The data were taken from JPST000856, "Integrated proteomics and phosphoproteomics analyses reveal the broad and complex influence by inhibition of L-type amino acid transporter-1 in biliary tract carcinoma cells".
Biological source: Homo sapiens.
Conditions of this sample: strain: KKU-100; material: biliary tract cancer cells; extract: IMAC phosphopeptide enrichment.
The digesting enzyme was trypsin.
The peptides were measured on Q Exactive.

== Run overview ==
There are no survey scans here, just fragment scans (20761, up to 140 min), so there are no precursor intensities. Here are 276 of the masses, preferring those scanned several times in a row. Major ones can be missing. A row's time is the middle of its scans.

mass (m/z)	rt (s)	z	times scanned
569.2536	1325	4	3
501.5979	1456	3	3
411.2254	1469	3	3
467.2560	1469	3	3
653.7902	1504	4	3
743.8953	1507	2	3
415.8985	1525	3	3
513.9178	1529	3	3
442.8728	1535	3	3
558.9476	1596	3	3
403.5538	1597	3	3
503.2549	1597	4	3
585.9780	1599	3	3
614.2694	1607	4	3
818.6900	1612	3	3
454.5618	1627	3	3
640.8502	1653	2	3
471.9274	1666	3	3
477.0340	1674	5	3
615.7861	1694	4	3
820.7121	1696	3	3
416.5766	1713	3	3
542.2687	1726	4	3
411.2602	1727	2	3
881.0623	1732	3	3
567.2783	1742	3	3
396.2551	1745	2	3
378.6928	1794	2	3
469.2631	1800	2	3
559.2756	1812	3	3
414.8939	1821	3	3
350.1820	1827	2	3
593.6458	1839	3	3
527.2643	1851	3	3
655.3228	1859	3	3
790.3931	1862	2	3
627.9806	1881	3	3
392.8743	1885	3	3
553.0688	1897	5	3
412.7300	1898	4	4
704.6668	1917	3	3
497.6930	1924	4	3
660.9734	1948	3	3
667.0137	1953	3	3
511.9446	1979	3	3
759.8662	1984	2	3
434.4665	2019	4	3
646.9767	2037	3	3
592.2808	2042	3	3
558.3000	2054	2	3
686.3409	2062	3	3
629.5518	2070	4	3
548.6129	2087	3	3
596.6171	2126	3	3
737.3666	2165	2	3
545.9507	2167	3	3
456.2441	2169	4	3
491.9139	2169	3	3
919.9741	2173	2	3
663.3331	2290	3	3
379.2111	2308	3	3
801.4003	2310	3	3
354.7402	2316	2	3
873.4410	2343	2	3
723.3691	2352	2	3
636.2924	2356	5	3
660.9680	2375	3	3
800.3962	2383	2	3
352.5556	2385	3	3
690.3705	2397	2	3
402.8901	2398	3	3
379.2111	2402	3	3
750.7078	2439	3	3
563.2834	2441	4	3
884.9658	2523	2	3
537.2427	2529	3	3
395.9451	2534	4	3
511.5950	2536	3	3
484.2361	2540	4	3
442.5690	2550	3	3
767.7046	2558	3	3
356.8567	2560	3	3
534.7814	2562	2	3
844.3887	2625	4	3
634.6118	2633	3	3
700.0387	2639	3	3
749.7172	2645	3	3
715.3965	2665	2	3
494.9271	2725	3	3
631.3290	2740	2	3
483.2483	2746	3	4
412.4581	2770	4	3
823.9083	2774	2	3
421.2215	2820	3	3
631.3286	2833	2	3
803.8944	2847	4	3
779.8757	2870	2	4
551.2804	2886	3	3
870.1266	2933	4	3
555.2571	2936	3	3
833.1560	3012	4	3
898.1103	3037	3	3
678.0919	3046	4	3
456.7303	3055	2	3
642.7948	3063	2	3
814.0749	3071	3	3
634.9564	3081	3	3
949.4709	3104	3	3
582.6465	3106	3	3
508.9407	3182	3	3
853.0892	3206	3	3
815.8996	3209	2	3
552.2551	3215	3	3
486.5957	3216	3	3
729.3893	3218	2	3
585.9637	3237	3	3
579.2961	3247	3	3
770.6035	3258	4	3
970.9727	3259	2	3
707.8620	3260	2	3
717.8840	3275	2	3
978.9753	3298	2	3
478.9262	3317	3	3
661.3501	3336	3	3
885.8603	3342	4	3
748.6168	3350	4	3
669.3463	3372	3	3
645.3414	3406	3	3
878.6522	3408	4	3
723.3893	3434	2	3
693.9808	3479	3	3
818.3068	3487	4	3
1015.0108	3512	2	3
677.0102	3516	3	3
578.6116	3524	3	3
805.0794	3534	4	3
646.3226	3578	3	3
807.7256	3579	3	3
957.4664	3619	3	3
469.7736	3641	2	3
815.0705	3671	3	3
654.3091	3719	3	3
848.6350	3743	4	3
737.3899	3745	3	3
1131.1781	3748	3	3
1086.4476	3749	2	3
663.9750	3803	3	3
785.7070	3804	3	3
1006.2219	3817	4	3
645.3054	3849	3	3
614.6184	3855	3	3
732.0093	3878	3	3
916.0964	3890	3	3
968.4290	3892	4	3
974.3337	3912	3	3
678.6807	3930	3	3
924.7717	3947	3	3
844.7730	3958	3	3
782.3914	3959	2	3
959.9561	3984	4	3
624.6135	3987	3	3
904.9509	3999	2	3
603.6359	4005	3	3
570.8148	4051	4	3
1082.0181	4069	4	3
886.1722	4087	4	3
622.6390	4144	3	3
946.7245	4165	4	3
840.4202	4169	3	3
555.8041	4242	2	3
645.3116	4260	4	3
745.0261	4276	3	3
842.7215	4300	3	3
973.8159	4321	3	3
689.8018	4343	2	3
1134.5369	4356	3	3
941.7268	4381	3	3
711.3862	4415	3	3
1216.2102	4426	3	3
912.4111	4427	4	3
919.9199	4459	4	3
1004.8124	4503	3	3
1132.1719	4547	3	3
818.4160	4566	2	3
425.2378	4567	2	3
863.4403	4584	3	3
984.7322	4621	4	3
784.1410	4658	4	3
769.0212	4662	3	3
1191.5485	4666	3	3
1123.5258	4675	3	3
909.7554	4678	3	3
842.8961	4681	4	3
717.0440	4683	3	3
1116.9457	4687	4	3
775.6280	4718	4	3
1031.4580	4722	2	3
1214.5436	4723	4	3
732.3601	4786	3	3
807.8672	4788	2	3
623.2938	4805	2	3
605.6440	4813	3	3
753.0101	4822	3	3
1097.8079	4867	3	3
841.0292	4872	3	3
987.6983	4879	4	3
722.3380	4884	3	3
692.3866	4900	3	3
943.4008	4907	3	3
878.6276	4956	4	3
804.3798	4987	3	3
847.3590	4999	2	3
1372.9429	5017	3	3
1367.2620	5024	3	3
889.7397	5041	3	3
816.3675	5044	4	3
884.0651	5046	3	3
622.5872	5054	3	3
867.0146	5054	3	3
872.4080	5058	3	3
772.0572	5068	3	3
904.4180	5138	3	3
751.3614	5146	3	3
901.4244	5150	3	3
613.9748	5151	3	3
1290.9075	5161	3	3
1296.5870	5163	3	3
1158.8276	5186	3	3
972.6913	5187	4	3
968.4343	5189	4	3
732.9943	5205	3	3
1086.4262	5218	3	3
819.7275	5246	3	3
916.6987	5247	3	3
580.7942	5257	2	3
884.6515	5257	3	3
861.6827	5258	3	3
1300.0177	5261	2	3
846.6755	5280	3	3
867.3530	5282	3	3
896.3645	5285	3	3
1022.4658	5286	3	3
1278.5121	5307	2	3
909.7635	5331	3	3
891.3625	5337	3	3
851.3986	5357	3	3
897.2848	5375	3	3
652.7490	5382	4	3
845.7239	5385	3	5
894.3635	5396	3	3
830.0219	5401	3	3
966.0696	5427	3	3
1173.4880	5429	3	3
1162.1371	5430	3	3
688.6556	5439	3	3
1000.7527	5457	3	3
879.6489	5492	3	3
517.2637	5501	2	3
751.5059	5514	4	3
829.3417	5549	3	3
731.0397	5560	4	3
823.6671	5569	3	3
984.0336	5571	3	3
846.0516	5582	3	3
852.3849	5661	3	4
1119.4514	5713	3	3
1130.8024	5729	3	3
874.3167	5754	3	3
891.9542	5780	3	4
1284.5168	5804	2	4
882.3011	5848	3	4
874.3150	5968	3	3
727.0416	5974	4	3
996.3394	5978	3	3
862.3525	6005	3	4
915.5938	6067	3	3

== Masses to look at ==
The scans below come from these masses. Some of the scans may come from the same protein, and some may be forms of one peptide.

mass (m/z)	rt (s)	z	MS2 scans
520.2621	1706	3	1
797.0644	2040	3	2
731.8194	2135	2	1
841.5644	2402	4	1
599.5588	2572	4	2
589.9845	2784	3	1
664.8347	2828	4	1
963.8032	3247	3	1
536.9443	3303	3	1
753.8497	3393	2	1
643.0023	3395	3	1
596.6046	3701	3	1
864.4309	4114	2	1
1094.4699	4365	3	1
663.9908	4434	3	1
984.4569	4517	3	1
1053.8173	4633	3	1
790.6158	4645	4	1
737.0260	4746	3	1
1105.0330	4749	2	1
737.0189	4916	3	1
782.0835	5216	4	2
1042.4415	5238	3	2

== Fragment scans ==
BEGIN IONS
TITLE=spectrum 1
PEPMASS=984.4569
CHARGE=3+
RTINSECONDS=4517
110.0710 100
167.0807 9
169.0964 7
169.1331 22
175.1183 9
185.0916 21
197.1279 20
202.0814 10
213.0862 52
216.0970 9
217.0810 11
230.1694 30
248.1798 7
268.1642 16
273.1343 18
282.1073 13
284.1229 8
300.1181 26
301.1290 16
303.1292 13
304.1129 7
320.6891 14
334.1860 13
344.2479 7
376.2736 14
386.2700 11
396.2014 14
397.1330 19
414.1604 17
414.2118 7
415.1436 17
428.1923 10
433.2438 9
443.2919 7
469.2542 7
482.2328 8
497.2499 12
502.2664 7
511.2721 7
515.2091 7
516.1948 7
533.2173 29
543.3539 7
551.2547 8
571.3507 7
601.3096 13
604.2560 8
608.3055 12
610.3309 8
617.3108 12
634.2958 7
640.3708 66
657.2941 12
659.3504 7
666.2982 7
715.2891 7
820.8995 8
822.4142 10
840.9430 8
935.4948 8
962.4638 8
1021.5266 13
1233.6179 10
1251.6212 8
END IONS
Candidate: [TMT6plex]-RGQS[Phospho]PQSS[Phospho]PDLPVHYIPVAPDSNT (65%); or [TMT6plex]-RGQS[Phospho]PQS[Phospho]SPDLPVHYIPVAPDSNT (20%)
The doubt is over which residue is modified.
Marked peaks, assuming the first:
y(5): 533.2173
y(6): 604.2560
b(1): 386.2700
b(2): 443.2919
b(3): 571.3507
b(6)++: 482.2328
b(10)++: 715.2891
y(2)-H2O: 216.0970
y(2)-NH3: 217.0810
y(3)-H2O: 303.1292
y(3)-NH3: 304.1129
y(5)-H2O: 515.2091
y(5)-NH3: 516.1948
b(4)-H3PO4: 640.3708
b(4)-H3PO4++: 320.6891
b(6)-H3PO4++: 433.2438
b(10)-H3PO4++: 666.2982
b(13)-H3PO4++: 820.8995
a(3): 543.3539
int. PVA: 268.1642
int. PDS-H2O: 282.1073
int. APD: 284.1229
int. PDS: 300.1181
int. PVH: 334.1860
int. PDSN: 414.1604
int. HYI: 414.2118
int. PVHY: 497.2499
int. PVHYI: 610.3309
int. PDLPVH: 659.3504
imm(H): 110.0710
intact tag: 230.1694

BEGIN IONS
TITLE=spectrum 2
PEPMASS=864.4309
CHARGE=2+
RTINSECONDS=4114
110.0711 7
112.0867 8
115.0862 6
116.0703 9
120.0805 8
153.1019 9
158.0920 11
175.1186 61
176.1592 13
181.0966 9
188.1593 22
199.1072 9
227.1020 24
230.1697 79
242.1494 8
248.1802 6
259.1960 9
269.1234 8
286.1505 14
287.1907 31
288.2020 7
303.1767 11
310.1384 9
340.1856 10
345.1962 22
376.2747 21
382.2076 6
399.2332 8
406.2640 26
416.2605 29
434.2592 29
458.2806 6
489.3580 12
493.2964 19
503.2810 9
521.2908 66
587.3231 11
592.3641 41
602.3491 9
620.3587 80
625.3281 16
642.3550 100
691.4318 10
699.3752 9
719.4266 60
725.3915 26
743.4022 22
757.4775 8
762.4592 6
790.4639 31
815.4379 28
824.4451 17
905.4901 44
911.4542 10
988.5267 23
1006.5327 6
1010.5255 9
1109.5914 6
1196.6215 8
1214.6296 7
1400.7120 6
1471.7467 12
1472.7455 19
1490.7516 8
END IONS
Candidate: [TMT6plex]-GFSVVADT[Phospho]PELQR (99%)
Marked peaks:
y(1): 175.1186
y(2): 303.1767
y(3): 416.2605
y(5): 642.3550
b(1): 287.1907
b(2): 434.2592
b(3): 521.2908
b(4): 620.3587
b(5): 719.4266
b(6): 790.4639
b(7): 905.4901
y(1)-NH3: 158.0920
y(2)-NH3: 286.1505
y(3)-NH3: 399.2332
y(5)-NH3: 625.3281
y(6)-H3PO4: 725.3915
y(8)-H3PO4: 911.4542
y(9)-H3PO4: 1010.5255
y(10)-H3PO4: 1109.5914
y(11)-H3PO4: 1196.6215
b(3)-H2O: 503.2810
b(4)-H2O: 602.3491
b(8)-H3PO4: 988.5267
b(10)-H3PO4: 1214.6296
a(1): 259.1960
a(2): 406.2640
a(3): 493.2964
a(4): 592.3641
a(5): 691.4318
p-H3PO4++: 815.4379
int. PE-CO: 199.1072
int. PE: 227.1020
int. LQ: 242.1494
int. PEL: 340.1856
imm(R-NH3): 112.0867
imm(F): 120.0805
intact tag: 230.1697

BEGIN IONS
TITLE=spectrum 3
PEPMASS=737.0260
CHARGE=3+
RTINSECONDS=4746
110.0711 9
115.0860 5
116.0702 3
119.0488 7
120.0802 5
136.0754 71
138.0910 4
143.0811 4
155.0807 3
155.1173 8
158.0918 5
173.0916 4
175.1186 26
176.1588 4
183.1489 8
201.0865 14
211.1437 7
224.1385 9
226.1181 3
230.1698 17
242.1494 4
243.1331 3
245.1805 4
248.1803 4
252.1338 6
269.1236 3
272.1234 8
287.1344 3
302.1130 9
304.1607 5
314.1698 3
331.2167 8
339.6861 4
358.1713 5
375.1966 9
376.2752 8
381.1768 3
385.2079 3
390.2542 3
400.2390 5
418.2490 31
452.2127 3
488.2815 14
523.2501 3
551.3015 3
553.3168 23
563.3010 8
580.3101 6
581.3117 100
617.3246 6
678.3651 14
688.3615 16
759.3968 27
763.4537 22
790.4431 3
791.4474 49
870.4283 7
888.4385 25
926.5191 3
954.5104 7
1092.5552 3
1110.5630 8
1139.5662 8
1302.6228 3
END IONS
Candidate: [TMT6plex]-TSYPIYS[Phospho]SIEAAELAER (60%); or [TMT6plex]-TSYPIYSS[Phospho]IEAAELAER (40%)
The doubt is over which residue is modified.
Marked peaks, assuming the first:
y(1): 175.1186
y(2): 304.1607
y(3): 375.1966
y(4): 488.2815
y(5): 617.3246
y(6): 688.3615
y(7): 759.3968
y(8): 888.4385
b(1): 331.2167
b(2): 418.2490
b(3): 581.3117
b(4): 678.3651
b(5): 791.4474
b(6): 954.5104
y(1)-NH3: 158.0918
y(2)-NH3: 287.1344
y(3)-NH3: 358.1713
y(8)-H2O: 870.4283
b(2)-H2O: 400.2390
b(3)-H2O: 563.3010
b(8)-H3PO4: 1110.5630
a(2): 390.2542
a(3): 553.3168
a(5): 763.4537
a(6): 926.5191
int. AA-CO: 115.0860
int. AA: 143.0811
int. EA-CO: 173.0916
int. PI-CO: 183.1489
int. EA: 201.0865
int. PI: 211.1437
int. IE: 243.1331
int. EAA: 272.1234
int. IEA: 314.1698
int. IEAA: 385.2079
imm(Y): 136.0754
intact tag: 230.1698

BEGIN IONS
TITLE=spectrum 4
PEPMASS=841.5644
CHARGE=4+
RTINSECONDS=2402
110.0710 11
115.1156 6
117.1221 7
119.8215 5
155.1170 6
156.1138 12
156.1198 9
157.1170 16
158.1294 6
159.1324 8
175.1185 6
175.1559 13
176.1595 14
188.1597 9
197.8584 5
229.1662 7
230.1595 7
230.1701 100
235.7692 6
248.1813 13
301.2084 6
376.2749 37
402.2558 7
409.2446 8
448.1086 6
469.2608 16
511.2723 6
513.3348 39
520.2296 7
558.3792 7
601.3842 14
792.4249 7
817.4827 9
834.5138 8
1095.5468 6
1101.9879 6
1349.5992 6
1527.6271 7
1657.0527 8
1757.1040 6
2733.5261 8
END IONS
Candidate: none found

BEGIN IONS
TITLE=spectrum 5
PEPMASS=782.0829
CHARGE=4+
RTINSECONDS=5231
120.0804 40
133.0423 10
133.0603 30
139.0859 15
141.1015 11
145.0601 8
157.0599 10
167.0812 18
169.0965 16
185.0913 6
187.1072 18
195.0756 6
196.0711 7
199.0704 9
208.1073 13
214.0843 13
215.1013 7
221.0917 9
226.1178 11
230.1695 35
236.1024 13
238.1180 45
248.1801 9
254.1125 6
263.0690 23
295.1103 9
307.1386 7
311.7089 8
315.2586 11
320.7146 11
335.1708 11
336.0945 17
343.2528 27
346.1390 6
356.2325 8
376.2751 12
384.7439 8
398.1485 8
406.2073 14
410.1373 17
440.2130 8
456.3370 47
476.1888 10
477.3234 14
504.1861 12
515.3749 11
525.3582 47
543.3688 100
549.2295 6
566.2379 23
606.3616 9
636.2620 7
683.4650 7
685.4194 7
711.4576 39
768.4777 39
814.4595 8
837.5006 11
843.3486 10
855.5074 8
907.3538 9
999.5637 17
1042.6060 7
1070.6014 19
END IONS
Candidate: [TMT6plex]-LLSPAGSSGAPAS[Phospho]PAC[Carbamidomethyl]SS[Phospho]PPSSEFM[Oxidation]DVN (30%); or [TMT6plex]-LLSPAGSSGAPAS[Phospho]PAC[Carbamidomethyl]SSPPS[Phospho]SEFM[Oxidation]DVN (15%); or [TMT6plex]-LLSPAGSSGAPAS[Phospho]PAC[Carbamidomethyl]SSPPSS[Phospho]EFM[Oxidation]DVN (15%); or [TMT6plex]-LLSPAGSSGAPASPAC[Carbamidomethyl]SS[Phospho]PPS[Phospho]SEFM[Oxidation]DVN (10%)
The doubt is over which residue is modified.
Marked peaks, assuming the first:
y(1): 133.0603
b(1): 343.2528
b(2): 456.3370
b(3): 543.3688
b(5): 711.4576
b(6): 768.4777
b(7): 855.5074
b(9): 999.5637
b(10): 1070.6014
y(2)-NH3: 215.1013
b(3)-H2O: 525.3582
b(7)-H2O: 837.5006
a(1): 315.2586
a(3): 515.3749
a(5): 683.4650
a(10): 1042.6060
int. PA-CO: 141.1015
int. GS: 145.0601
int. SP-H2O: 167.0812
int. PA: 169.0965
int. SP: 185.0913
int. PAG: 226.1178
int. M[Oxidation]D: 263.0690
int. FM[Oxidation]: 295.1103
int. PAS[Phospho]: 336.0945
int. FM[Oxidation]D: 410.1373
int. PAS[Phospho]PA: 504.1861
imm(F): 120.0804
imm(C(cam)): 133.0423
intact tag: 230.1695

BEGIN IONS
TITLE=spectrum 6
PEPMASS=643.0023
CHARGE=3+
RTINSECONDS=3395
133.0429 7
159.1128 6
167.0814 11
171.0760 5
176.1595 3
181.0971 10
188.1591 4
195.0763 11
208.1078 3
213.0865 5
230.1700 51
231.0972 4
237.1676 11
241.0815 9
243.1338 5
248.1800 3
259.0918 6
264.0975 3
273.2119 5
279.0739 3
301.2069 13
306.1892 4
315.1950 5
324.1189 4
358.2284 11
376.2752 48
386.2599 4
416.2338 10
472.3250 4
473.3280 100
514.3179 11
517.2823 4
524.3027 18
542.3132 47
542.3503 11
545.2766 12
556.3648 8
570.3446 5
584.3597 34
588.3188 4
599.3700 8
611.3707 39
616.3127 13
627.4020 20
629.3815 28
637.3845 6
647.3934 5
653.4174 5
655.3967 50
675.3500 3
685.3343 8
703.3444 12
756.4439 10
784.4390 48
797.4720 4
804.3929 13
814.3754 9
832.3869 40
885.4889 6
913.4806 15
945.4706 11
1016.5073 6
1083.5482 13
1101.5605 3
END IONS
Candidate: [TMT6plex]-AGPSLEETSVSS[Phospho]PK[TMT6plex] (90%); or [TMT6plex]-AGPSLEETSVS[Phospho]SPK[TMT6plex] (5%)
The doubt is over which residue is modified.
Marked peaks, assuming the first:
y(1): 376.2752
y(2): 473.3280
y(2)++: 237.1676
b(1): 301.2069
b(2): 358.2284
b(4): 542.3132
b(5): 655.3967
b(6): 784.4390
b(7): 913.4806
b(9): 1101.5605
y(3)-H3PO4: 542.3503
y(4)-H3PO4: 629.3815
y(4)-H3PO4++: 315.1950
b(4)-H2O: 524.3027
b(5)-H2O: 637.3845
b(9)-H2O: 1083.5482
a(1): 273.2119
a(4): 514.3179
a(5): 627.4020
a(6): 756.4439
a(7): 885.4889
int. ET-H2O: 213.0865
int. ET: 231.0972
int. EE-H2O: 241.0815
int. LE: 243.1338
int. EE: 259.0918
intact tag: 230.1700

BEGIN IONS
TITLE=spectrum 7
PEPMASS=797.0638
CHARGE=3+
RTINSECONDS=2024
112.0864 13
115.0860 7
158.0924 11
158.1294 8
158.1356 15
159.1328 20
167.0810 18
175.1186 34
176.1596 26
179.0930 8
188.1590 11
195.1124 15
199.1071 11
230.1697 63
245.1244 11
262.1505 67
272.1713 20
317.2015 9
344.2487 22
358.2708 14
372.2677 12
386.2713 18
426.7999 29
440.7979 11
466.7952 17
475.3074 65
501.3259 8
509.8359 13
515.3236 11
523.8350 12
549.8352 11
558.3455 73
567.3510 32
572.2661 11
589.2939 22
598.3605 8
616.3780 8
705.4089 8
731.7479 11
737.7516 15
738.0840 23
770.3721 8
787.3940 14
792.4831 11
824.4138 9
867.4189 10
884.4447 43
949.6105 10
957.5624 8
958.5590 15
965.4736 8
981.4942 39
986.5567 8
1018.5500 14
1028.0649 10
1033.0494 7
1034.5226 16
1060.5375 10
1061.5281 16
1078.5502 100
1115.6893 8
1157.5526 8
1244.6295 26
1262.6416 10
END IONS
Candidate: [TMT6plex]-RK[TMT6plex]HS[Phospho]PS[Phospho]PPPPTPTESR (99%)
Marked peaks:
y(1): 175.1186
y(2): 262.1505
y(5): 589.2939
y(7): 787.3940
y(8): 884.4447
y(9): 981.4942
y(10): 1078.5502
b(1): 386.2713
b(2)++: 372.2677
b(3)++: 440.7979
y(1)-NH3: 158.0924
y(2)-NH3: 245.1244
y(5)-NH3: 572.2661
y(7)-NH3: 770.3721
y(8)-NH3: 867.4189
y(10)-H2O: 1060.5375
y(10)-NH3: 1061.5281
y(12)-H3PO4: 1244.6295
b(4)-H3PO4: 949.6105
b(4)-H3PO4++: 475.3074
b(5)-H3PO4++: 523.8350
int. PP: 195.1124
int. PT: 199.1071
imm(R-NH3): 112.0864
intact tag: 230.1697

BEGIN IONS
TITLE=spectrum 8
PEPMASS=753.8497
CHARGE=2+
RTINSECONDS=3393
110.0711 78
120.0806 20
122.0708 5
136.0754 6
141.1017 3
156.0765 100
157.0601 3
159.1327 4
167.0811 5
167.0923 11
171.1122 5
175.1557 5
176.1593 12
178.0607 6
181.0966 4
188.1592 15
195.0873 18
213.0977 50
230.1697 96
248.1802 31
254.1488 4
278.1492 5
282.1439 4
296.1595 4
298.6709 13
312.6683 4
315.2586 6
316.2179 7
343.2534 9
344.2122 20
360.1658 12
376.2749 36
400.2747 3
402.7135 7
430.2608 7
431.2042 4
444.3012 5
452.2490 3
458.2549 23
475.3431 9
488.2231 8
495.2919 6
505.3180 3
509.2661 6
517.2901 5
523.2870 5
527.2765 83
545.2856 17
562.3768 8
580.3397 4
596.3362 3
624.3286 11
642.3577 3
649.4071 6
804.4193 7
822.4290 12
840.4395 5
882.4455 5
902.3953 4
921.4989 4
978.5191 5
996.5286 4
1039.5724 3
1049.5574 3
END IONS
Candidate: [TMT6plex]-NNS[Phospho]PPTVGAFGH (95%)
Marked peaks:
y(1): 156.0765
y(2): 213.0977
y(3): 360.1658
y(4): 431.2042
y(5): 488.2231
y(9): 882.4455
b(1): 344.2122
b(2): 458.2549
y(2)-H2O: 195.0873
b(3)-H3PO4: 527.2765
b(4)-H3PO4: 624.3286
b(6)-H3PO4: 822.4290
b(6)-H2O: 902.3953
b(7)-H3PO4: 921.4989
b(8)-H3PO4: 978.5191
b(9)-H3PO4: 1049.5574
a(1): 316.2179
a(2): 430.2608
int. PPT-H2O: 278.1492
int. PPT: 296.1595
int. PPTVG: 452.2490
int. PPTVGA: 523.2870
imm(H): 110.0711
imm(F): 120.0806
intact tag: 230.1697

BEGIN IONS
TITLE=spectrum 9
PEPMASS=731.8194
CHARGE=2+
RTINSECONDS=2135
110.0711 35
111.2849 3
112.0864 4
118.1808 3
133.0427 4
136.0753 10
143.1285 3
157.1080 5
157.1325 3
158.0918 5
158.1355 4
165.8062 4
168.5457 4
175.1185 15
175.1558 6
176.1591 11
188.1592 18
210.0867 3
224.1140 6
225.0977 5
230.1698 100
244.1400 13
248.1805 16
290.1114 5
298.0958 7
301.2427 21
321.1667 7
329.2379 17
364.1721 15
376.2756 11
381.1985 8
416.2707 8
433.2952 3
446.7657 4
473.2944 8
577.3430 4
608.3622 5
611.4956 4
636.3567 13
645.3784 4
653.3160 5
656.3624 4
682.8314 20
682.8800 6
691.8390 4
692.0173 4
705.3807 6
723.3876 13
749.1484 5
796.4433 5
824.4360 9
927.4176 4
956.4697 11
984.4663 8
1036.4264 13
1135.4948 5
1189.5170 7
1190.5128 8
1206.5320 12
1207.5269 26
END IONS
Candidate: [TMT6plex]-VSGYSTC[Carbamidomethyl]HS[Phospho]R (99%)
Marked peaks:
y(1): 175.1185
b(1): 329.2379
b(2): 416.2707
b(3): 473.2944
b(4): 636.3567
b(5): 723.3876
b(6): 824.4360
b(7): 984.4663
y(1)-H2O: 157.1080
y(1)-NH3: 158.0918
y(2)-H3PO4: 244.1400
y(3)-H3PO4: 381.1985
y(9)-H3PO4: 1036.4264
b(5)-H2O: 705.3807
a(1): 301.2427
a(4): 608.3622
a(6): 796.4433
a(7): 956.4697
p-H3PO4++: 682.8314
imm(H): 110.0711
imm(R-NH3): 112.0864
imm(C(cam)): 133.0427
imm(Y): 136.0753
intact tag: 230.1698

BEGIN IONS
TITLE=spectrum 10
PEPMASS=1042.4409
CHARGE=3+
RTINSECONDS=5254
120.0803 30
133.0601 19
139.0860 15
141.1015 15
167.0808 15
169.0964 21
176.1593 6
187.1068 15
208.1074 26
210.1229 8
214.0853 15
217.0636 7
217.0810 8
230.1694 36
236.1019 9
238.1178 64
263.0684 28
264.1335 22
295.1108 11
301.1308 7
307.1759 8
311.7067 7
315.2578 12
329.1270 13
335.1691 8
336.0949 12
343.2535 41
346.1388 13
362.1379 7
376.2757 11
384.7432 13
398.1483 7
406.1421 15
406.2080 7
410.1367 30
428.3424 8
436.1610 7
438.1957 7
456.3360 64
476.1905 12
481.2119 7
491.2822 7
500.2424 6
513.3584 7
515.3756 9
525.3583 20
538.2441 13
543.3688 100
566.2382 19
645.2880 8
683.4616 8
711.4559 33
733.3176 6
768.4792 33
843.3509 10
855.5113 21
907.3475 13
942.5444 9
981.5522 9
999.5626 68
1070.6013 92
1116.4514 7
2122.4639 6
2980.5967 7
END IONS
Candidate: [TMT6plex]-LLSPAGSSGAPAS[Phospho]PAC[Carbamidomethyl]SS[Phospho]PPSSEFM[Oxidation]DVN (35%); or [TMT6plex]-LLSPAGSSGAPAS[Phospho]PAC[Carbamidomethyl]SSPPS[Phospho]SEFM[Oxidation]DVN (15%); or [TMT6plex]-LLSPAGSSGAPAS[Phospho]PAC[Carbamidomethyl]SSPPSS[Phospho]EFM[Oxidation]DVN (15%)
The doubt is over which residue is modified.
Marked peaks, assuming the first:
y(1): 133.0601
b(1): 343.2535
b(2): 456.3360
b(3): 543.3688
b(5): 711.4559
b(6): 768.4792
b(7): 855.5113
b(8): 942.5444
b(9): 999.5626
b(10): 1070.6013
b(3)-H2O: 525.3583
b(9)-H2O: 981.5522
a(1): 315.2578
a(2): 428.3424
a(3): 515.3756
a(5): 683.4616
int. PA-CO: 141.1015
int. PA: 169.0964
int. SE: 217.0810
int. M[Oxidation]D: 263.0684
int. FM[Oxidation]: 295.1108
int. PAC[Carbamidomethyl]: 329.1270
int. PAS[Phospho]: 336.0949
int. M[Oxidation]DV: 362.1379
int. FM[Oxidation]D: 410.1367
int. PPSSEF: 645.2880
imm(F): 120.0803
intact tag: 230.1694

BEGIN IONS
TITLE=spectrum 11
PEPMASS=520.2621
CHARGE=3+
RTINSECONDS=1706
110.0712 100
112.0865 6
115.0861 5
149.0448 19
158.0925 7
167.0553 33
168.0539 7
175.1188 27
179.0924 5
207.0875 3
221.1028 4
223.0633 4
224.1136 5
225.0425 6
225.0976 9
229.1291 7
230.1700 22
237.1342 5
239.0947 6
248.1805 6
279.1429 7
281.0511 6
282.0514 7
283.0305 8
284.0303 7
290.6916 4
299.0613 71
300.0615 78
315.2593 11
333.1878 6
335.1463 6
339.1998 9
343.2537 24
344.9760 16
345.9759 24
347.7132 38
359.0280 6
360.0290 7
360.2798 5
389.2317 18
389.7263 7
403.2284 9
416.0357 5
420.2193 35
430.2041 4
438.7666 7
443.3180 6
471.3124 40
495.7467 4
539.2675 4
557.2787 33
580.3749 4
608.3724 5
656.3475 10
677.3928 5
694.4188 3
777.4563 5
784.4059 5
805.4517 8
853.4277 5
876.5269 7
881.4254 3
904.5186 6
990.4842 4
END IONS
Candidate: [TMT6plex]-LQHS[Phospho]QVHSSAR (99%)
Marked peaks:
y(1): 175.1188
y(3): 333.1878
y(4): 420.2193
y(5): 557.2787
y(5)++: 279.1429
y(6): 656.3475
y(7): 784.4059
b(1): 343.2537
b(2): 471.3124
b(3): 608.3724
y(1)-NH3: 158.0925
y(2)-NH3: 229.1291
y(5)-H2O: 539.2675
y(8)-H3PO4: 853.4277
y(9)-H3PO4: 990.4842
y(9)-H3PO4++: 495.7467
b(4)-H3PO4: 677.3928
b(4)-H3PO4++: 339.1998
b(5)-H3PO4: 805.4517
b(5)-H3PO4++: 403.2284
b(6)-H3PO4: 904.5186
a(1): 315.2593
a(2): 443.3180
a(3): 580.3749
int. HS-H2O: 207.0875
int. HS: 225.0976
int. VH: 237.1342
imm(H): 110.0712
imm(R-NH3): 112.0865
intact tag: 230.1700

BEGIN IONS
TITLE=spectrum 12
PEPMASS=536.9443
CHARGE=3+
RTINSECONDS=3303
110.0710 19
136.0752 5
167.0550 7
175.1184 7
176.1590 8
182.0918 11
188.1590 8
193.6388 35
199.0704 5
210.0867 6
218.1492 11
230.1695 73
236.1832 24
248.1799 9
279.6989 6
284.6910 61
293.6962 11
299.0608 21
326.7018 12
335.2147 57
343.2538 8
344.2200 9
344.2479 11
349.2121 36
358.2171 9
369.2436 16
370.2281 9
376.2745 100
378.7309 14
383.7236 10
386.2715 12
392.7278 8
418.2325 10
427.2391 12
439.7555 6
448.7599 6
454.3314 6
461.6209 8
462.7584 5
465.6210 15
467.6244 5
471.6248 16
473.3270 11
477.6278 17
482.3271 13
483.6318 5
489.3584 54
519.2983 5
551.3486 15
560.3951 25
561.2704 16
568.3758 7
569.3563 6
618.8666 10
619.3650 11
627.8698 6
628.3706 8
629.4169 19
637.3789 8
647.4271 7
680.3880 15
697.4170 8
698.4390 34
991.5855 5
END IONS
Candidate: [TMT6plex]-RLS[Phospho]ESS[Phospho]ALK[TMT6plex] (60%); or [TMT6plex]-RLS[Phospho]ES[Phospho]SALK[TMT6plex] (30%); or [TMT6plex]-RLSES[Phospho]S[Phospho]ALK[TMT6plex] (10%)
The doubt is over which residue is modified.
Marked peaks, assuming the first:
y(1): 376.2745
y(2): 489.3584
y(3): 560.3951
b(1): 386.2715
b(1)++: 193.6388
y(4)-H3PO4: 629.4169
b(2)-NH3: 482.3271
b(3)-H3PO4: 568.3758
b(3)-H3PO4++: 284.6910
b(4)-H3PO4: 697.4170
b(4)-H3PO4++: 349.2121
b(5)-H3PO4++: 392.7278
intact tag: 230.1695

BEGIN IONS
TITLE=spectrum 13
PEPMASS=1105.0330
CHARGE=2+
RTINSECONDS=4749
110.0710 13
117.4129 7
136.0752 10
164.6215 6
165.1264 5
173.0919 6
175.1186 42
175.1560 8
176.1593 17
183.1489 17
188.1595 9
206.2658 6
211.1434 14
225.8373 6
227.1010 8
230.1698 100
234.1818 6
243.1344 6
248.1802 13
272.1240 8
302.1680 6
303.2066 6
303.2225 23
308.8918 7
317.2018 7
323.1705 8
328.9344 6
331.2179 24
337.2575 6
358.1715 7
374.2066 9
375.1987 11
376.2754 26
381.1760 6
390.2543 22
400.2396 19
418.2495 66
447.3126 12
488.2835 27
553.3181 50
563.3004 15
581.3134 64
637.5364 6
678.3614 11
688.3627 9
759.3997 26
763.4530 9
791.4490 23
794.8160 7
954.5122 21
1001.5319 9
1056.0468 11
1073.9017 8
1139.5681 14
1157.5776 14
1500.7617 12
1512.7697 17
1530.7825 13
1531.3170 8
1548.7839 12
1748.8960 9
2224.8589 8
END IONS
Candidate: [TMT6plex]-TSYPIYSS[Phospho]IEAAELAER (55%); or [TMT6plex]-TSYPIYS[Phospho]SIEAAELAER (45%)
The doubt is over which residue is modified.
Marked peaks, assuming the first:
y(1): 175.1186
y(3): 375.1987
y(4): 488.2835
y(6): 688.3627
y(7): 759.3997
y(9): 1001.5319
b(1): 331.2179
b(2): 418.2495
b(3): 581.3134
b(4): 678.3614
b(5): 791.4490
b(6): 954.5122
y(3)-NH3: 358.1715
y(11)-H3PO4: 1157.5776
y(14)-H3PO4: 1530.7825
b(2)-H2O: 400.2396
b(3)-H2O: 563.3004
a(1): 303.2225
a(2): 390.2543
a(3): 553.3181
a(5): 763.4530
p-H3PO4++: 1056.0468
int. PI-CO: 183.1489
int. PI: 211.1434
int. IE: 243.1344
int. EAA: 272.1240
int. YPI: 374.2066
imm(Y): 136.0752
intact tag: 230.1698

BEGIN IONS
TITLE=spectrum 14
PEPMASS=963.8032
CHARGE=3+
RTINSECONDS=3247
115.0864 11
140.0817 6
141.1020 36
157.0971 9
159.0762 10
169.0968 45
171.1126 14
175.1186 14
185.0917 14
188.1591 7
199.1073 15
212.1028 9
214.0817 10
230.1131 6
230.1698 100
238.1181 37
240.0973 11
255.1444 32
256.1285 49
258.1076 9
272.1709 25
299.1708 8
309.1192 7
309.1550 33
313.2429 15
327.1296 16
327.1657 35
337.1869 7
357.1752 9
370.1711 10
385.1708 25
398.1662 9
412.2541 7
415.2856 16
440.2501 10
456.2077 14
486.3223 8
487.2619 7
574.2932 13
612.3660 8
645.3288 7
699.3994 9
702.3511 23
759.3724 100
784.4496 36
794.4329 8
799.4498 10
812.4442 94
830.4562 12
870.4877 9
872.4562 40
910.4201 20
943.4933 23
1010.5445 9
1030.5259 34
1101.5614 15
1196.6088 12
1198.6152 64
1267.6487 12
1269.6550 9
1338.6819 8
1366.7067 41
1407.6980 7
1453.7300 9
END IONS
Candidate: [Acetyl]-ASGS[Phospho]AGK[TMT6plex]PTGEAASPAPASAIGGASSQPR (90%); or [Acetyl]-AS[Phospho]GSAGK[TMT6plex]PTGEAASPAPASAIGGASSQPR (10%)
The doubt is over which residue is modified.
Marked peaks, assuming the first:
y(1): 175.1186
y(2): 272.1709
y(4): 487.2619
y(5): 574.2932
y(6): 645.3288
y(7): 702.3511
y(8): 759.3724
y(9): 872.4562
y(10): 943.4933
y(11): 1030.5259
y(12): 1101.5614
y(13): 1198.6152
y(14): 1269.6550
y(15): 1366.7067
y(16): 1453.7300
b(3): 258.1076
b(7): 910.4201
y(2)-NH3: 255.1444
b(3)-H2O: 240.0973
b(4)-H3PO4: 327.1296
b(5)-H3PO4: 398.1662
b(7)-H3PO4: 812.4442
b(9)-H3PO4: 1010.5445
b(11)-H3PO4: 1196.6088
b(12)-H3PO4: 1267.6487
b(13)-H3PO4: 1338.6819
a(3): 230.1131
int. PA-CO: 141.1020
int. SP-CO: 157.0971
int. TG: 159.0762
int. PA: 169.0968
int. IG: 171.1126
int. SP: 185.0917
int. PT: 199.1073
int. PTG-H2O: 238.1181
int. PTG: 256.1285
int. AIGG: 299.1708
int. AASP: 327.1657
int. PAPA: 337.1869
int. PTGE: 385.1708
int. GK[TMT6plex]: 415.2856
int. PASAI: 440.2501
int. PTGEA: 456.2077
int. AGK[TMT6plex]: 486.3223
intact tag: 230.1698

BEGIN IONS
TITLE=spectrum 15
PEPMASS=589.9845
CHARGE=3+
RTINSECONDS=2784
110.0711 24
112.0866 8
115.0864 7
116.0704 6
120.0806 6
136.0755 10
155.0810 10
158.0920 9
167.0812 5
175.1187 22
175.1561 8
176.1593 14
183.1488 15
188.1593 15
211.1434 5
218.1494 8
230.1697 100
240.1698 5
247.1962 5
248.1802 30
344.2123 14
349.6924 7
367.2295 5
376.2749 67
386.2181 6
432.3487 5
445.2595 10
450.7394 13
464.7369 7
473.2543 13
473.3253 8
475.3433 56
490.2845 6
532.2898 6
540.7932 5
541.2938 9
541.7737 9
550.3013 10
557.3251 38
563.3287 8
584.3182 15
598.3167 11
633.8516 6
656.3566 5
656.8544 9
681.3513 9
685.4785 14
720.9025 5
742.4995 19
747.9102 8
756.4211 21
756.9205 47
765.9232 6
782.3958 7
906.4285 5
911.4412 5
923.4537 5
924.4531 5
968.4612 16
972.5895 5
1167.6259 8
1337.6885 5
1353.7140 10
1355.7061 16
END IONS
Candidate: [TMT6plex]-NES[Phospho]RTEGPIVK[TMT6plex] (98%)
Marked peaks:
y(1): 376.2749
y(2): 475.3433
y(4): 685.4785
y(5): 742.4995
y(7): 972.5895
b(1): 344.2123
b(2): 473.2543
b(4)-H3PO4++: 349.6924
b(6)-H3PO4++: 464.7369
b(8)-H3PO4++: 541.7737
b(9)-H3PO4++: 598.3167
a(2): 445.2595
p-H3PO4+++: 557.3251
imm(R-NH3): 112.0866
intact tag: 230.1697

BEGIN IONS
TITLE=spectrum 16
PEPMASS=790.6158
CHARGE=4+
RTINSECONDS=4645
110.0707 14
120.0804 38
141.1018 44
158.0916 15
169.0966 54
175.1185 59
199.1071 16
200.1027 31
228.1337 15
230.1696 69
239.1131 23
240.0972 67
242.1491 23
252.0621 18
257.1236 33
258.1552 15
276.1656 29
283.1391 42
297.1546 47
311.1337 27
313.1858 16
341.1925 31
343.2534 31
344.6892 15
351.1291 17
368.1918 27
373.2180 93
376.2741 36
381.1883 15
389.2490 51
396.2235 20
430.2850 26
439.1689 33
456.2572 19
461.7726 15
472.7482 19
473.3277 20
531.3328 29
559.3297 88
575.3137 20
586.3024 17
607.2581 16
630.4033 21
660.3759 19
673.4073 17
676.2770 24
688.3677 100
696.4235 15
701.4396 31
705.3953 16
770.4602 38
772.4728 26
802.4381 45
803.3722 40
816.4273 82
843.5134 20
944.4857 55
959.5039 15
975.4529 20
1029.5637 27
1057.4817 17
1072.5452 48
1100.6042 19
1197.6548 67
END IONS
Candidate: [TMT6plex]-ISEEQQQLQQALAPAQASSNSS[Phospho]T[Phospho]PTR (25%); or [TMT6plex]-ISEEQQQLQQALAPAQASSNS[Phospho]ST[Phospho]PTR (25%); or [TMT6plex]-ISEEQQQLQQALAPAQAS[Phospho]SNSST[Phospho]PTR (20%); or [TMT6plex]-ISEEQQQLQQALAPAQASS[Phospho]NSST[Phospho]PTR (15%)
The doubt is over which residue is modified.
Marked peaks, assuming the first:
y(1): 175.1185
y(2): 276.1656
y(3): 373.2180
b(1): 343.2534
b(2): 430.2850
b(3): 559.3297
b(4): 688.3677
b(5): 816.4273
b(6): 944.4857
b(7): 1072.5452
y(1)-NH3: 158.0916
y(2)-H2O: 258.1552
y(4)-H3PO4: 456.2572
a(3): 531.3328
a(4): 660.3759
int. PAQ: 297.1546
int. QAL: 313.1858
int. APAQ: 368.1918
intact tag: 230.1696

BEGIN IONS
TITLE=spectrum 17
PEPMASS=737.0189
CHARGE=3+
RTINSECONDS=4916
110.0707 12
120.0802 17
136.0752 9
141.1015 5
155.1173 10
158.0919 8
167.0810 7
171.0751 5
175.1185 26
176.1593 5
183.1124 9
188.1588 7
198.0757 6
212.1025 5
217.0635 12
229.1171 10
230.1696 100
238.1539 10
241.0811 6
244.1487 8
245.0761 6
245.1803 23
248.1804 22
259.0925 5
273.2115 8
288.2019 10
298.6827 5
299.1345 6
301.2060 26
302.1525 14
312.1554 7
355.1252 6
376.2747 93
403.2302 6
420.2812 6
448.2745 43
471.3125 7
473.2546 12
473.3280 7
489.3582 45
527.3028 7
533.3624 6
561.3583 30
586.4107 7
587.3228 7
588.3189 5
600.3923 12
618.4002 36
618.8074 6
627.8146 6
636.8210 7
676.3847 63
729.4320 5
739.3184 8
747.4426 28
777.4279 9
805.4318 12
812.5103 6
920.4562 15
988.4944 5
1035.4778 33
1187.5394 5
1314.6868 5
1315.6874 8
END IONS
Candidate: [TMT6plex]-AFLDEDDM[Oxidation]S[Phospho]LEEIK[TMT6plex] (99%)
Marked peaks:
y(1): 376.2747
y(2): 489.3582
y(2)++: 245.1803
y(3): 618.4002
y(4): 747.4426
b(1): 301.2060
b(2): 448.2745
b(3): 561.3583
b(4): 676.3847
b(5): 805.4318
b(6): 920.4562
b(7): 1035.4778
y(3)-H2O: 600.3923
y(4)-H2O: 729.4320
a(1): 273.2115
a(2): 420.2812
a(3): 533.3624
a(5): 777.4279
int. LD: 229.1171
int. EE-H2O: 241.0811
int. DE: 245.0761
int. EE: 259.0925
imm(F): 120.0802
intact tag: 230.1696

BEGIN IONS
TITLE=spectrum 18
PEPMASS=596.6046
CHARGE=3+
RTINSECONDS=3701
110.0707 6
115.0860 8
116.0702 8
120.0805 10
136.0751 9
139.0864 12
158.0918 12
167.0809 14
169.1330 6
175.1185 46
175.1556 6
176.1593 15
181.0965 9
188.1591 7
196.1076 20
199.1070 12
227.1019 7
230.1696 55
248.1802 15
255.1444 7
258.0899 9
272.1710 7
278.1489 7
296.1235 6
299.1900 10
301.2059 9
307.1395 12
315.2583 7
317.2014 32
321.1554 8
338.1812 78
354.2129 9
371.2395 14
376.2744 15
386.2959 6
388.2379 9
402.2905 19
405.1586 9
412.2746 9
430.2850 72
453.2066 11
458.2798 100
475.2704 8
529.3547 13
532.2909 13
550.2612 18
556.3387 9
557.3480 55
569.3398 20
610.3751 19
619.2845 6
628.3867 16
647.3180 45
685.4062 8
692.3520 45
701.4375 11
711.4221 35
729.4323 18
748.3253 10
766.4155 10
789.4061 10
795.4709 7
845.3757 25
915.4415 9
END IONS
Candidate: [TMT6plex]-ASSGDQGS[Phospho]PPC[Carbamidomethyl]FLR (99%)
Marked peaks:
y(1): 175.1185
y(5): 692.3520
y(6): 789.4061
b(1): 301.2059
b(2): 388.2379
b(3): 475.2704
b(4): 532.2909
b(5): 647.3180
y(1)-NH3: 158.0918
y(8)-H3PO4: 915.4415
imm(F): 120.0805
intact tag: 230.1696

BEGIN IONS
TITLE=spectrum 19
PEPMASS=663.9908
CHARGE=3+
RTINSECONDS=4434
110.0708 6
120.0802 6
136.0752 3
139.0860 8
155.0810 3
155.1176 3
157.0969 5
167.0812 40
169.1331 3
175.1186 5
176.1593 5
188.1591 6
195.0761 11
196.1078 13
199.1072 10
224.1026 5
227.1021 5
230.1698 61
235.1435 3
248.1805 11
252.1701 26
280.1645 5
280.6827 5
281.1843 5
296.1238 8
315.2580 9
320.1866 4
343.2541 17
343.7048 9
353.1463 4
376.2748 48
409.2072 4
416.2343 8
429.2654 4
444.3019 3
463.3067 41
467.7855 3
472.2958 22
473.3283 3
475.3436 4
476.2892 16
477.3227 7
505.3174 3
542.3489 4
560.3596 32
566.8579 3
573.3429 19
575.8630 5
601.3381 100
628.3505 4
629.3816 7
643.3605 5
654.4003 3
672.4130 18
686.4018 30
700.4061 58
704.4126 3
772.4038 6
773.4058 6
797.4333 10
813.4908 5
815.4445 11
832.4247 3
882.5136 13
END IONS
Candidate: [TMT6plex]-IEEVLS[Phospho]PEGS[Phospho]PSK[TMT6plex] (99%)
Marked peaks:
y(1): 376.2748
y(2): 463.3067
y(3): 560.3596
y(3)++: 280.6827
b(1): 343.2541
b(2): 472.2958
b(3): 601.3381
b(4): 700.4061
b(5): 813.4908
y(3)-H2O: 542.3489
y(4)-H3PO4: 629.3816
y(5)-H3PO4: 686.4018
y(5)-H3PO4++: 343.7048
y(6)-H3PO4: 815.4445
b(6)-H3PO4: 882.5136
a(1): 315.2580
a(2): 444.3019
a(3): 573.3429
a(4): 672.4130
int. PE-CO: 199.1072
int. PE: 227.1021
intact tag: 230.1698

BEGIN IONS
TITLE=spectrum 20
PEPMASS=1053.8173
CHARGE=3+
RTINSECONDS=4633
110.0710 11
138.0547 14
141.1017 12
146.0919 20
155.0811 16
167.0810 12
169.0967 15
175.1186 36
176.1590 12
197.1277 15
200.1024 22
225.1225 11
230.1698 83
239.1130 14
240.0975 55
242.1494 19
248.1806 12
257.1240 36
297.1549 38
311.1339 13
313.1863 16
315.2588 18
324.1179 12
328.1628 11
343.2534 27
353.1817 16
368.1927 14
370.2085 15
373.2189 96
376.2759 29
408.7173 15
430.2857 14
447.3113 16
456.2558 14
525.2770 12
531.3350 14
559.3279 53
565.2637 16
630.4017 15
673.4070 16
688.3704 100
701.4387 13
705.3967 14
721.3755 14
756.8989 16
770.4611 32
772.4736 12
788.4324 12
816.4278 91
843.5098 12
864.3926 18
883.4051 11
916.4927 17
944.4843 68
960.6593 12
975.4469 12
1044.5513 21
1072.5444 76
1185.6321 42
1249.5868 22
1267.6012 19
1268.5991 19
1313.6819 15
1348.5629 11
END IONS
Candidate: [TMT6plex]-ISEEQQQLQQALAPAQASSNSS[Phospho]T[Phospho]PTR (25%); or [TMT6plex]-ISEEQQQLQQALAPAQAS[Phospho]SNSST[Phospho]PTR (25%); or [TMT6plex]-ISEEQQQLQQALAPAQASS[Phospho]NSST[Phospho]PTR (20%); or [TMT6plex]-ISEEQQQLQQALAPAQASSNS[Phospho]ST[Phospho]PTR (15%)
The doubt is over which residue is modified.
Marked peaks, assuming the first:
y(1): 175.1186
y(3): 373.2189
b(1): 343.2534
b(2): 430.2857
b(3): 559.3279
b(4): 688.3704
b(5): 816.4278
b(6): 944.4843
b(7): 1072.5444
b(8): 1185.6321
b(9): 1313.6819
y(4)-H3PO4: 456.2558
a(1): 315.2588
a(3): 531.3350
a(5): 788.4324
a(6): 916.4927
a(7): 1044.5513
int. AP-CO: 141.1017
int. AP: 169.0967
int. QA: 200.1024
int. QL: 242.1494
int. QQ: 257.1240
int. PAQ: 297.1549
int. QAL: 313.1863
int. QQA: 328.1628
int. APAQ: 368.1927
int. QQL: 370.2085
intact tag: 230.1698

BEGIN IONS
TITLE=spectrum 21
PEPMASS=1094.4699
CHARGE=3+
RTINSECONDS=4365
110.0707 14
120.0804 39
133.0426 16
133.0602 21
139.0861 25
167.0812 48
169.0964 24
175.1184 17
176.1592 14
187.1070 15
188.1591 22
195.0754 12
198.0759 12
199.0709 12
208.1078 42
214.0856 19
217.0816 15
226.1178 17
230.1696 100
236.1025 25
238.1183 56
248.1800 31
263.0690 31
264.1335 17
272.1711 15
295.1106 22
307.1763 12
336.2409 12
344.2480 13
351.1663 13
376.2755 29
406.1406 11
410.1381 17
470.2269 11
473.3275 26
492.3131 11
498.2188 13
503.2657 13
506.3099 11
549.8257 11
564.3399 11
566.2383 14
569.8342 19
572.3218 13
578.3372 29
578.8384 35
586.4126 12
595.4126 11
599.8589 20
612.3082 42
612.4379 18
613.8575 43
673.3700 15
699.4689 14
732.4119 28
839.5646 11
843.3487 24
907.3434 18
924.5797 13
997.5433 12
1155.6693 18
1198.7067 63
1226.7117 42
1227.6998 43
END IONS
Candidate: [TMT6plex]-RLLSPAGSSGAPAS[Phospho]PAC[Carbamidomethyl]SS[Phospho]PPSSEFM[Oxidation]DVN (45%); or [TMT6plex]-RLLSPAGSSGAPAS[Phospho]PAC[Carbamidomethyl]SSPPSS[Phospho]EFM[Oxidation]DVN (20%); or [TMT6plex]-RLLSPAGSSGAPAS[Phospho]PAC[Carbamidomethyl]SSPPS[Phospho]SEFM[Oxidation]DVN (15%); or [TMT6plex]-RLLSPAGSSGAPAS[Phospho]PAC[Carbamidomethyl]S[Phospho]SPPSSEFM[Oxidation]DVN (5%)
The doubt is over which residue is modified.
Marked peaks, assuming the first:
y(1): 133.0602
b(3): 612.4379
b(4): 699.4689
b(7): 924.5797
b(8)++: 506.3099
b(9)++: 549.8257
b(10): 1155.6693
b(10)++: 578.3372
b(11): 1226.7117
b(11)++: 613.8575
b(3)-NH3: 595.4126
b(14)-H3PO4++: 732.4119
a(11): 1198.7067
int. PAG: 226.1178
int. FM[Oxidation]D: 410.1381
int. PPSSE: 498.2188
imm(F): 120.0804
imm(C(cam)): 133.0426
intact tag: 230.1696
b(10)++ isotope: 578.8384

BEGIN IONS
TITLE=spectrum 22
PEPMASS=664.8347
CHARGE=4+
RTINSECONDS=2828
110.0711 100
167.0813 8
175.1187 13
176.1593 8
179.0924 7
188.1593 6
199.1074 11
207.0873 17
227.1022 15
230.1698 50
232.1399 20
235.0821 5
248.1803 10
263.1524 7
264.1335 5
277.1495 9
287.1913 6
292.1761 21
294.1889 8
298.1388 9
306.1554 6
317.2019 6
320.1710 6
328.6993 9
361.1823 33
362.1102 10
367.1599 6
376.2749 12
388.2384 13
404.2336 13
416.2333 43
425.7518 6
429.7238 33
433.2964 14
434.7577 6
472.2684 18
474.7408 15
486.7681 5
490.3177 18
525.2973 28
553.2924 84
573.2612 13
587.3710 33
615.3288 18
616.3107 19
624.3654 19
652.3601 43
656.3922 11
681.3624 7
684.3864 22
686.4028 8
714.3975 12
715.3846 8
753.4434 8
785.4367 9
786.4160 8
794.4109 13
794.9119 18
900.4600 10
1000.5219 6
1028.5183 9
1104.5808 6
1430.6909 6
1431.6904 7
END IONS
Candidate: [TMT6plex]-GEHVHS[Phospho]LPEASVSSK[TMT6plex]PDEGR (99%)
Marked peaks:
y(1): 175.1187
y(2): 232.1399
y(3): 361.1823
y(5): 573.2612
y(8): 1104.5808
y(11)++: 681.3624
y(13)++: 794.4109
b(1): 287.1913
b(2): 416.2333
b(3): 553.2924
b(3)++: 277.1495
b(4): 652.3601
y(7)-NH3: 1000.5219
b(6)-H3PO4++: 429.7238
a(2): 388.2384
a(3): 525.2973
a(4): 624.3654
int. PE-CO: 199.1074
int. PE: 227.1022
int. PEA: 298.1388
imm(H): 110.0711
intact tag: 230.1698
y(13)++ isotope: 794.9119

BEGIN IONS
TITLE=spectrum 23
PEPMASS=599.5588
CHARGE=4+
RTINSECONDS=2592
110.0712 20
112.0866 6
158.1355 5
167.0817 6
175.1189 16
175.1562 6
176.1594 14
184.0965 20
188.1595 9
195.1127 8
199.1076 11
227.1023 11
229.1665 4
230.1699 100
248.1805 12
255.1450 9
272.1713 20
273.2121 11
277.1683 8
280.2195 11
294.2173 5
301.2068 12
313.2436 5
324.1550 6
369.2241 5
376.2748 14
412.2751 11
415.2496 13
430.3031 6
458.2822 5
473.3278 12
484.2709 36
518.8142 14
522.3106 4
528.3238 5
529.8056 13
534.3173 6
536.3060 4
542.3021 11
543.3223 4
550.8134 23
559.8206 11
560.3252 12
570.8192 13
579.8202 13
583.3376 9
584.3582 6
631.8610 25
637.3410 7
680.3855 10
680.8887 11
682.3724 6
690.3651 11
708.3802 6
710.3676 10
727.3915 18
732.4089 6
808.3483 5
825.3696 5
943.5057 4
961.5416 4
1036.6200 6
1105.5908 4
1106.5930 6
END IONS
Candidate: unknown

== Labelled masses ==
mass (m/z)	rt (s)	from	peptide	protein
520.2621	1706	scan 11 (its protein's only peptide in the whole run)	[TMT6plex]-LQHS[Phospho]QVHSSAR	SPRY2 (rests on one peptide)
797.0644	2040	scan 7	[TMT6plex]-RK[TMT6plex]HS[Phospho]PS[Phospho]PPPPTPTESR	SMARCC1
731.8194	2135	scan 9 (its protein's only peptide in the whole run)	[TMT6plex]-VSGYSTC[Carbamidomethyl]HS[Phospho]R	EEIG2 (rests on one peptide)
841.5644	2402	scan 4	no label	-
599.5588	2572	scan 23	no label	-
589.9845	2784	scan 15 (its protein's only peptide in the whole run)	[TMT6plex]-NES[Phospho]RTEGPIVK[TMT6plex]	ADNP2 (rests on one peptide)
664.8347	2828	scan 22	[TMT6plex]-GEHVHS[Phospho]LPEASVSSK[TMT6plex]PDEGR	OTUD4
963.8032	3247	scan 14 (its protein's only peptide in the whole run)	[Acetyl]-ASGS[Phospho]AGK[TMT6plex]PTGEAASPAPASAIGGASSQPR (site uncertain)	TLNRD1 (rests on one peptide)
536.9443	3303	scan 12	[TMT6plex]-RLS[Phospho]ESS[Phospho]ALK[TMT6plex] (site uncertain)	WRNIP1
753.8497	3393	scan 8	[TMT6plex]-NNS[Phospho]PPTVGAFGH	ANKLE2
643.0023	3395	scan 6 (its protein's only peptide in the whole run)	[TMT6plex]-AGPSLEETSVSS[Phospho]PK[TMT6plex] (site uncertain)	HEATR6 (rests on one peptide)
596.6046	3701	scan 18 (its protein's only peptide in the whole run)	[TMT6plex]-ASSGDQGS[Phospho]PPC[Carbamidomethyl]FLR	OBSL1 (rests on one peptide)
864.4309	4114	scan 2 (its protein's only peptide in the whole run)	[TMT6plex]-GFSVVADT[Phospho]PELQR	LASP1 (rests on one peptide)
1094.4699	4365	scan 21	[TMT6plex]-RLLSPAGSSGAPAS[Phospho]PAC[Carbamidomethyl]SS[Phospho]PPSSEFM[Oxidation]DVN (site uncertain)	USP11
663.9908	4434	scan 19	[TMT6plex]-IEEVLS[Phospho]PEGS[Phospho]PSK[TMT6plex]	ADD3
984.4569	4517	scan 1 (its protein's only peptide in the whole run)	[TMT6plex]-RGQS[Phospho]PQSS[Phospho]PDLPVHYIPVAPDSNT (site uncertain)	CXCL16 (rests on one peptide)
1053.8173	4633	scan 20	[TMT6plex]-ISEEQQQLQQALAPAQASSNSS[Phospho]T[Phospho]PTR (site uncertain)	GOLGA4
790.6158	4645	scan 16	[TMT6plex]-ISEEQQQLQQALAPAQASSNSS[Phospho]T[Phospho]PTR (site uncertain)	GOLGA4
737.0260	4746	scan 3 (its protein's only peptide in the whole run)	[TMT6plex]-TSYPIYS[Phospho]SIEAAELAER (site uncertain)	EVA1C (rests on one peptide)
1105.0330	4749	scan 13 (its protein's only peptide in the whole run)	[TMT6plex]-TSYPIYSS[Phospho]IEAAELAER (site uncertain)	EVA1C (rests on one peptide)
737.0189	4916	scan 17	[TMT6plex]-AFLDEDDM[Oxidation]S[Phospho]LEEIK[TMT6plex]	ANKLE2
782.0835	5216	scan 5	[TMT6plex]-LLSPAGSSGAPAS[Phospho]PAC[Carbamidomethyl]SS[Phospho]PPSSEFM[Oxidation]DVN (only a guess)	USP11, if the peptide is right
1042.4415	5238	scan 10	[TMT6plex]-LLSPAGSSGAPAS[Phospho]PAC[Carbamidomethyl]SS[Phospho]PPSSEFM[Oxidation]DVN (only a guess)	USP11, if the peptide is right

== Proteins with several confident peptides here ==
- Scans 8 and 17: 2 peptides of Ankyrin repeat and LEM domain-containing protein 2 (ANKLE2, Q86XL3). These scans cover residues 639-652 and 660-671 of its 938 residues.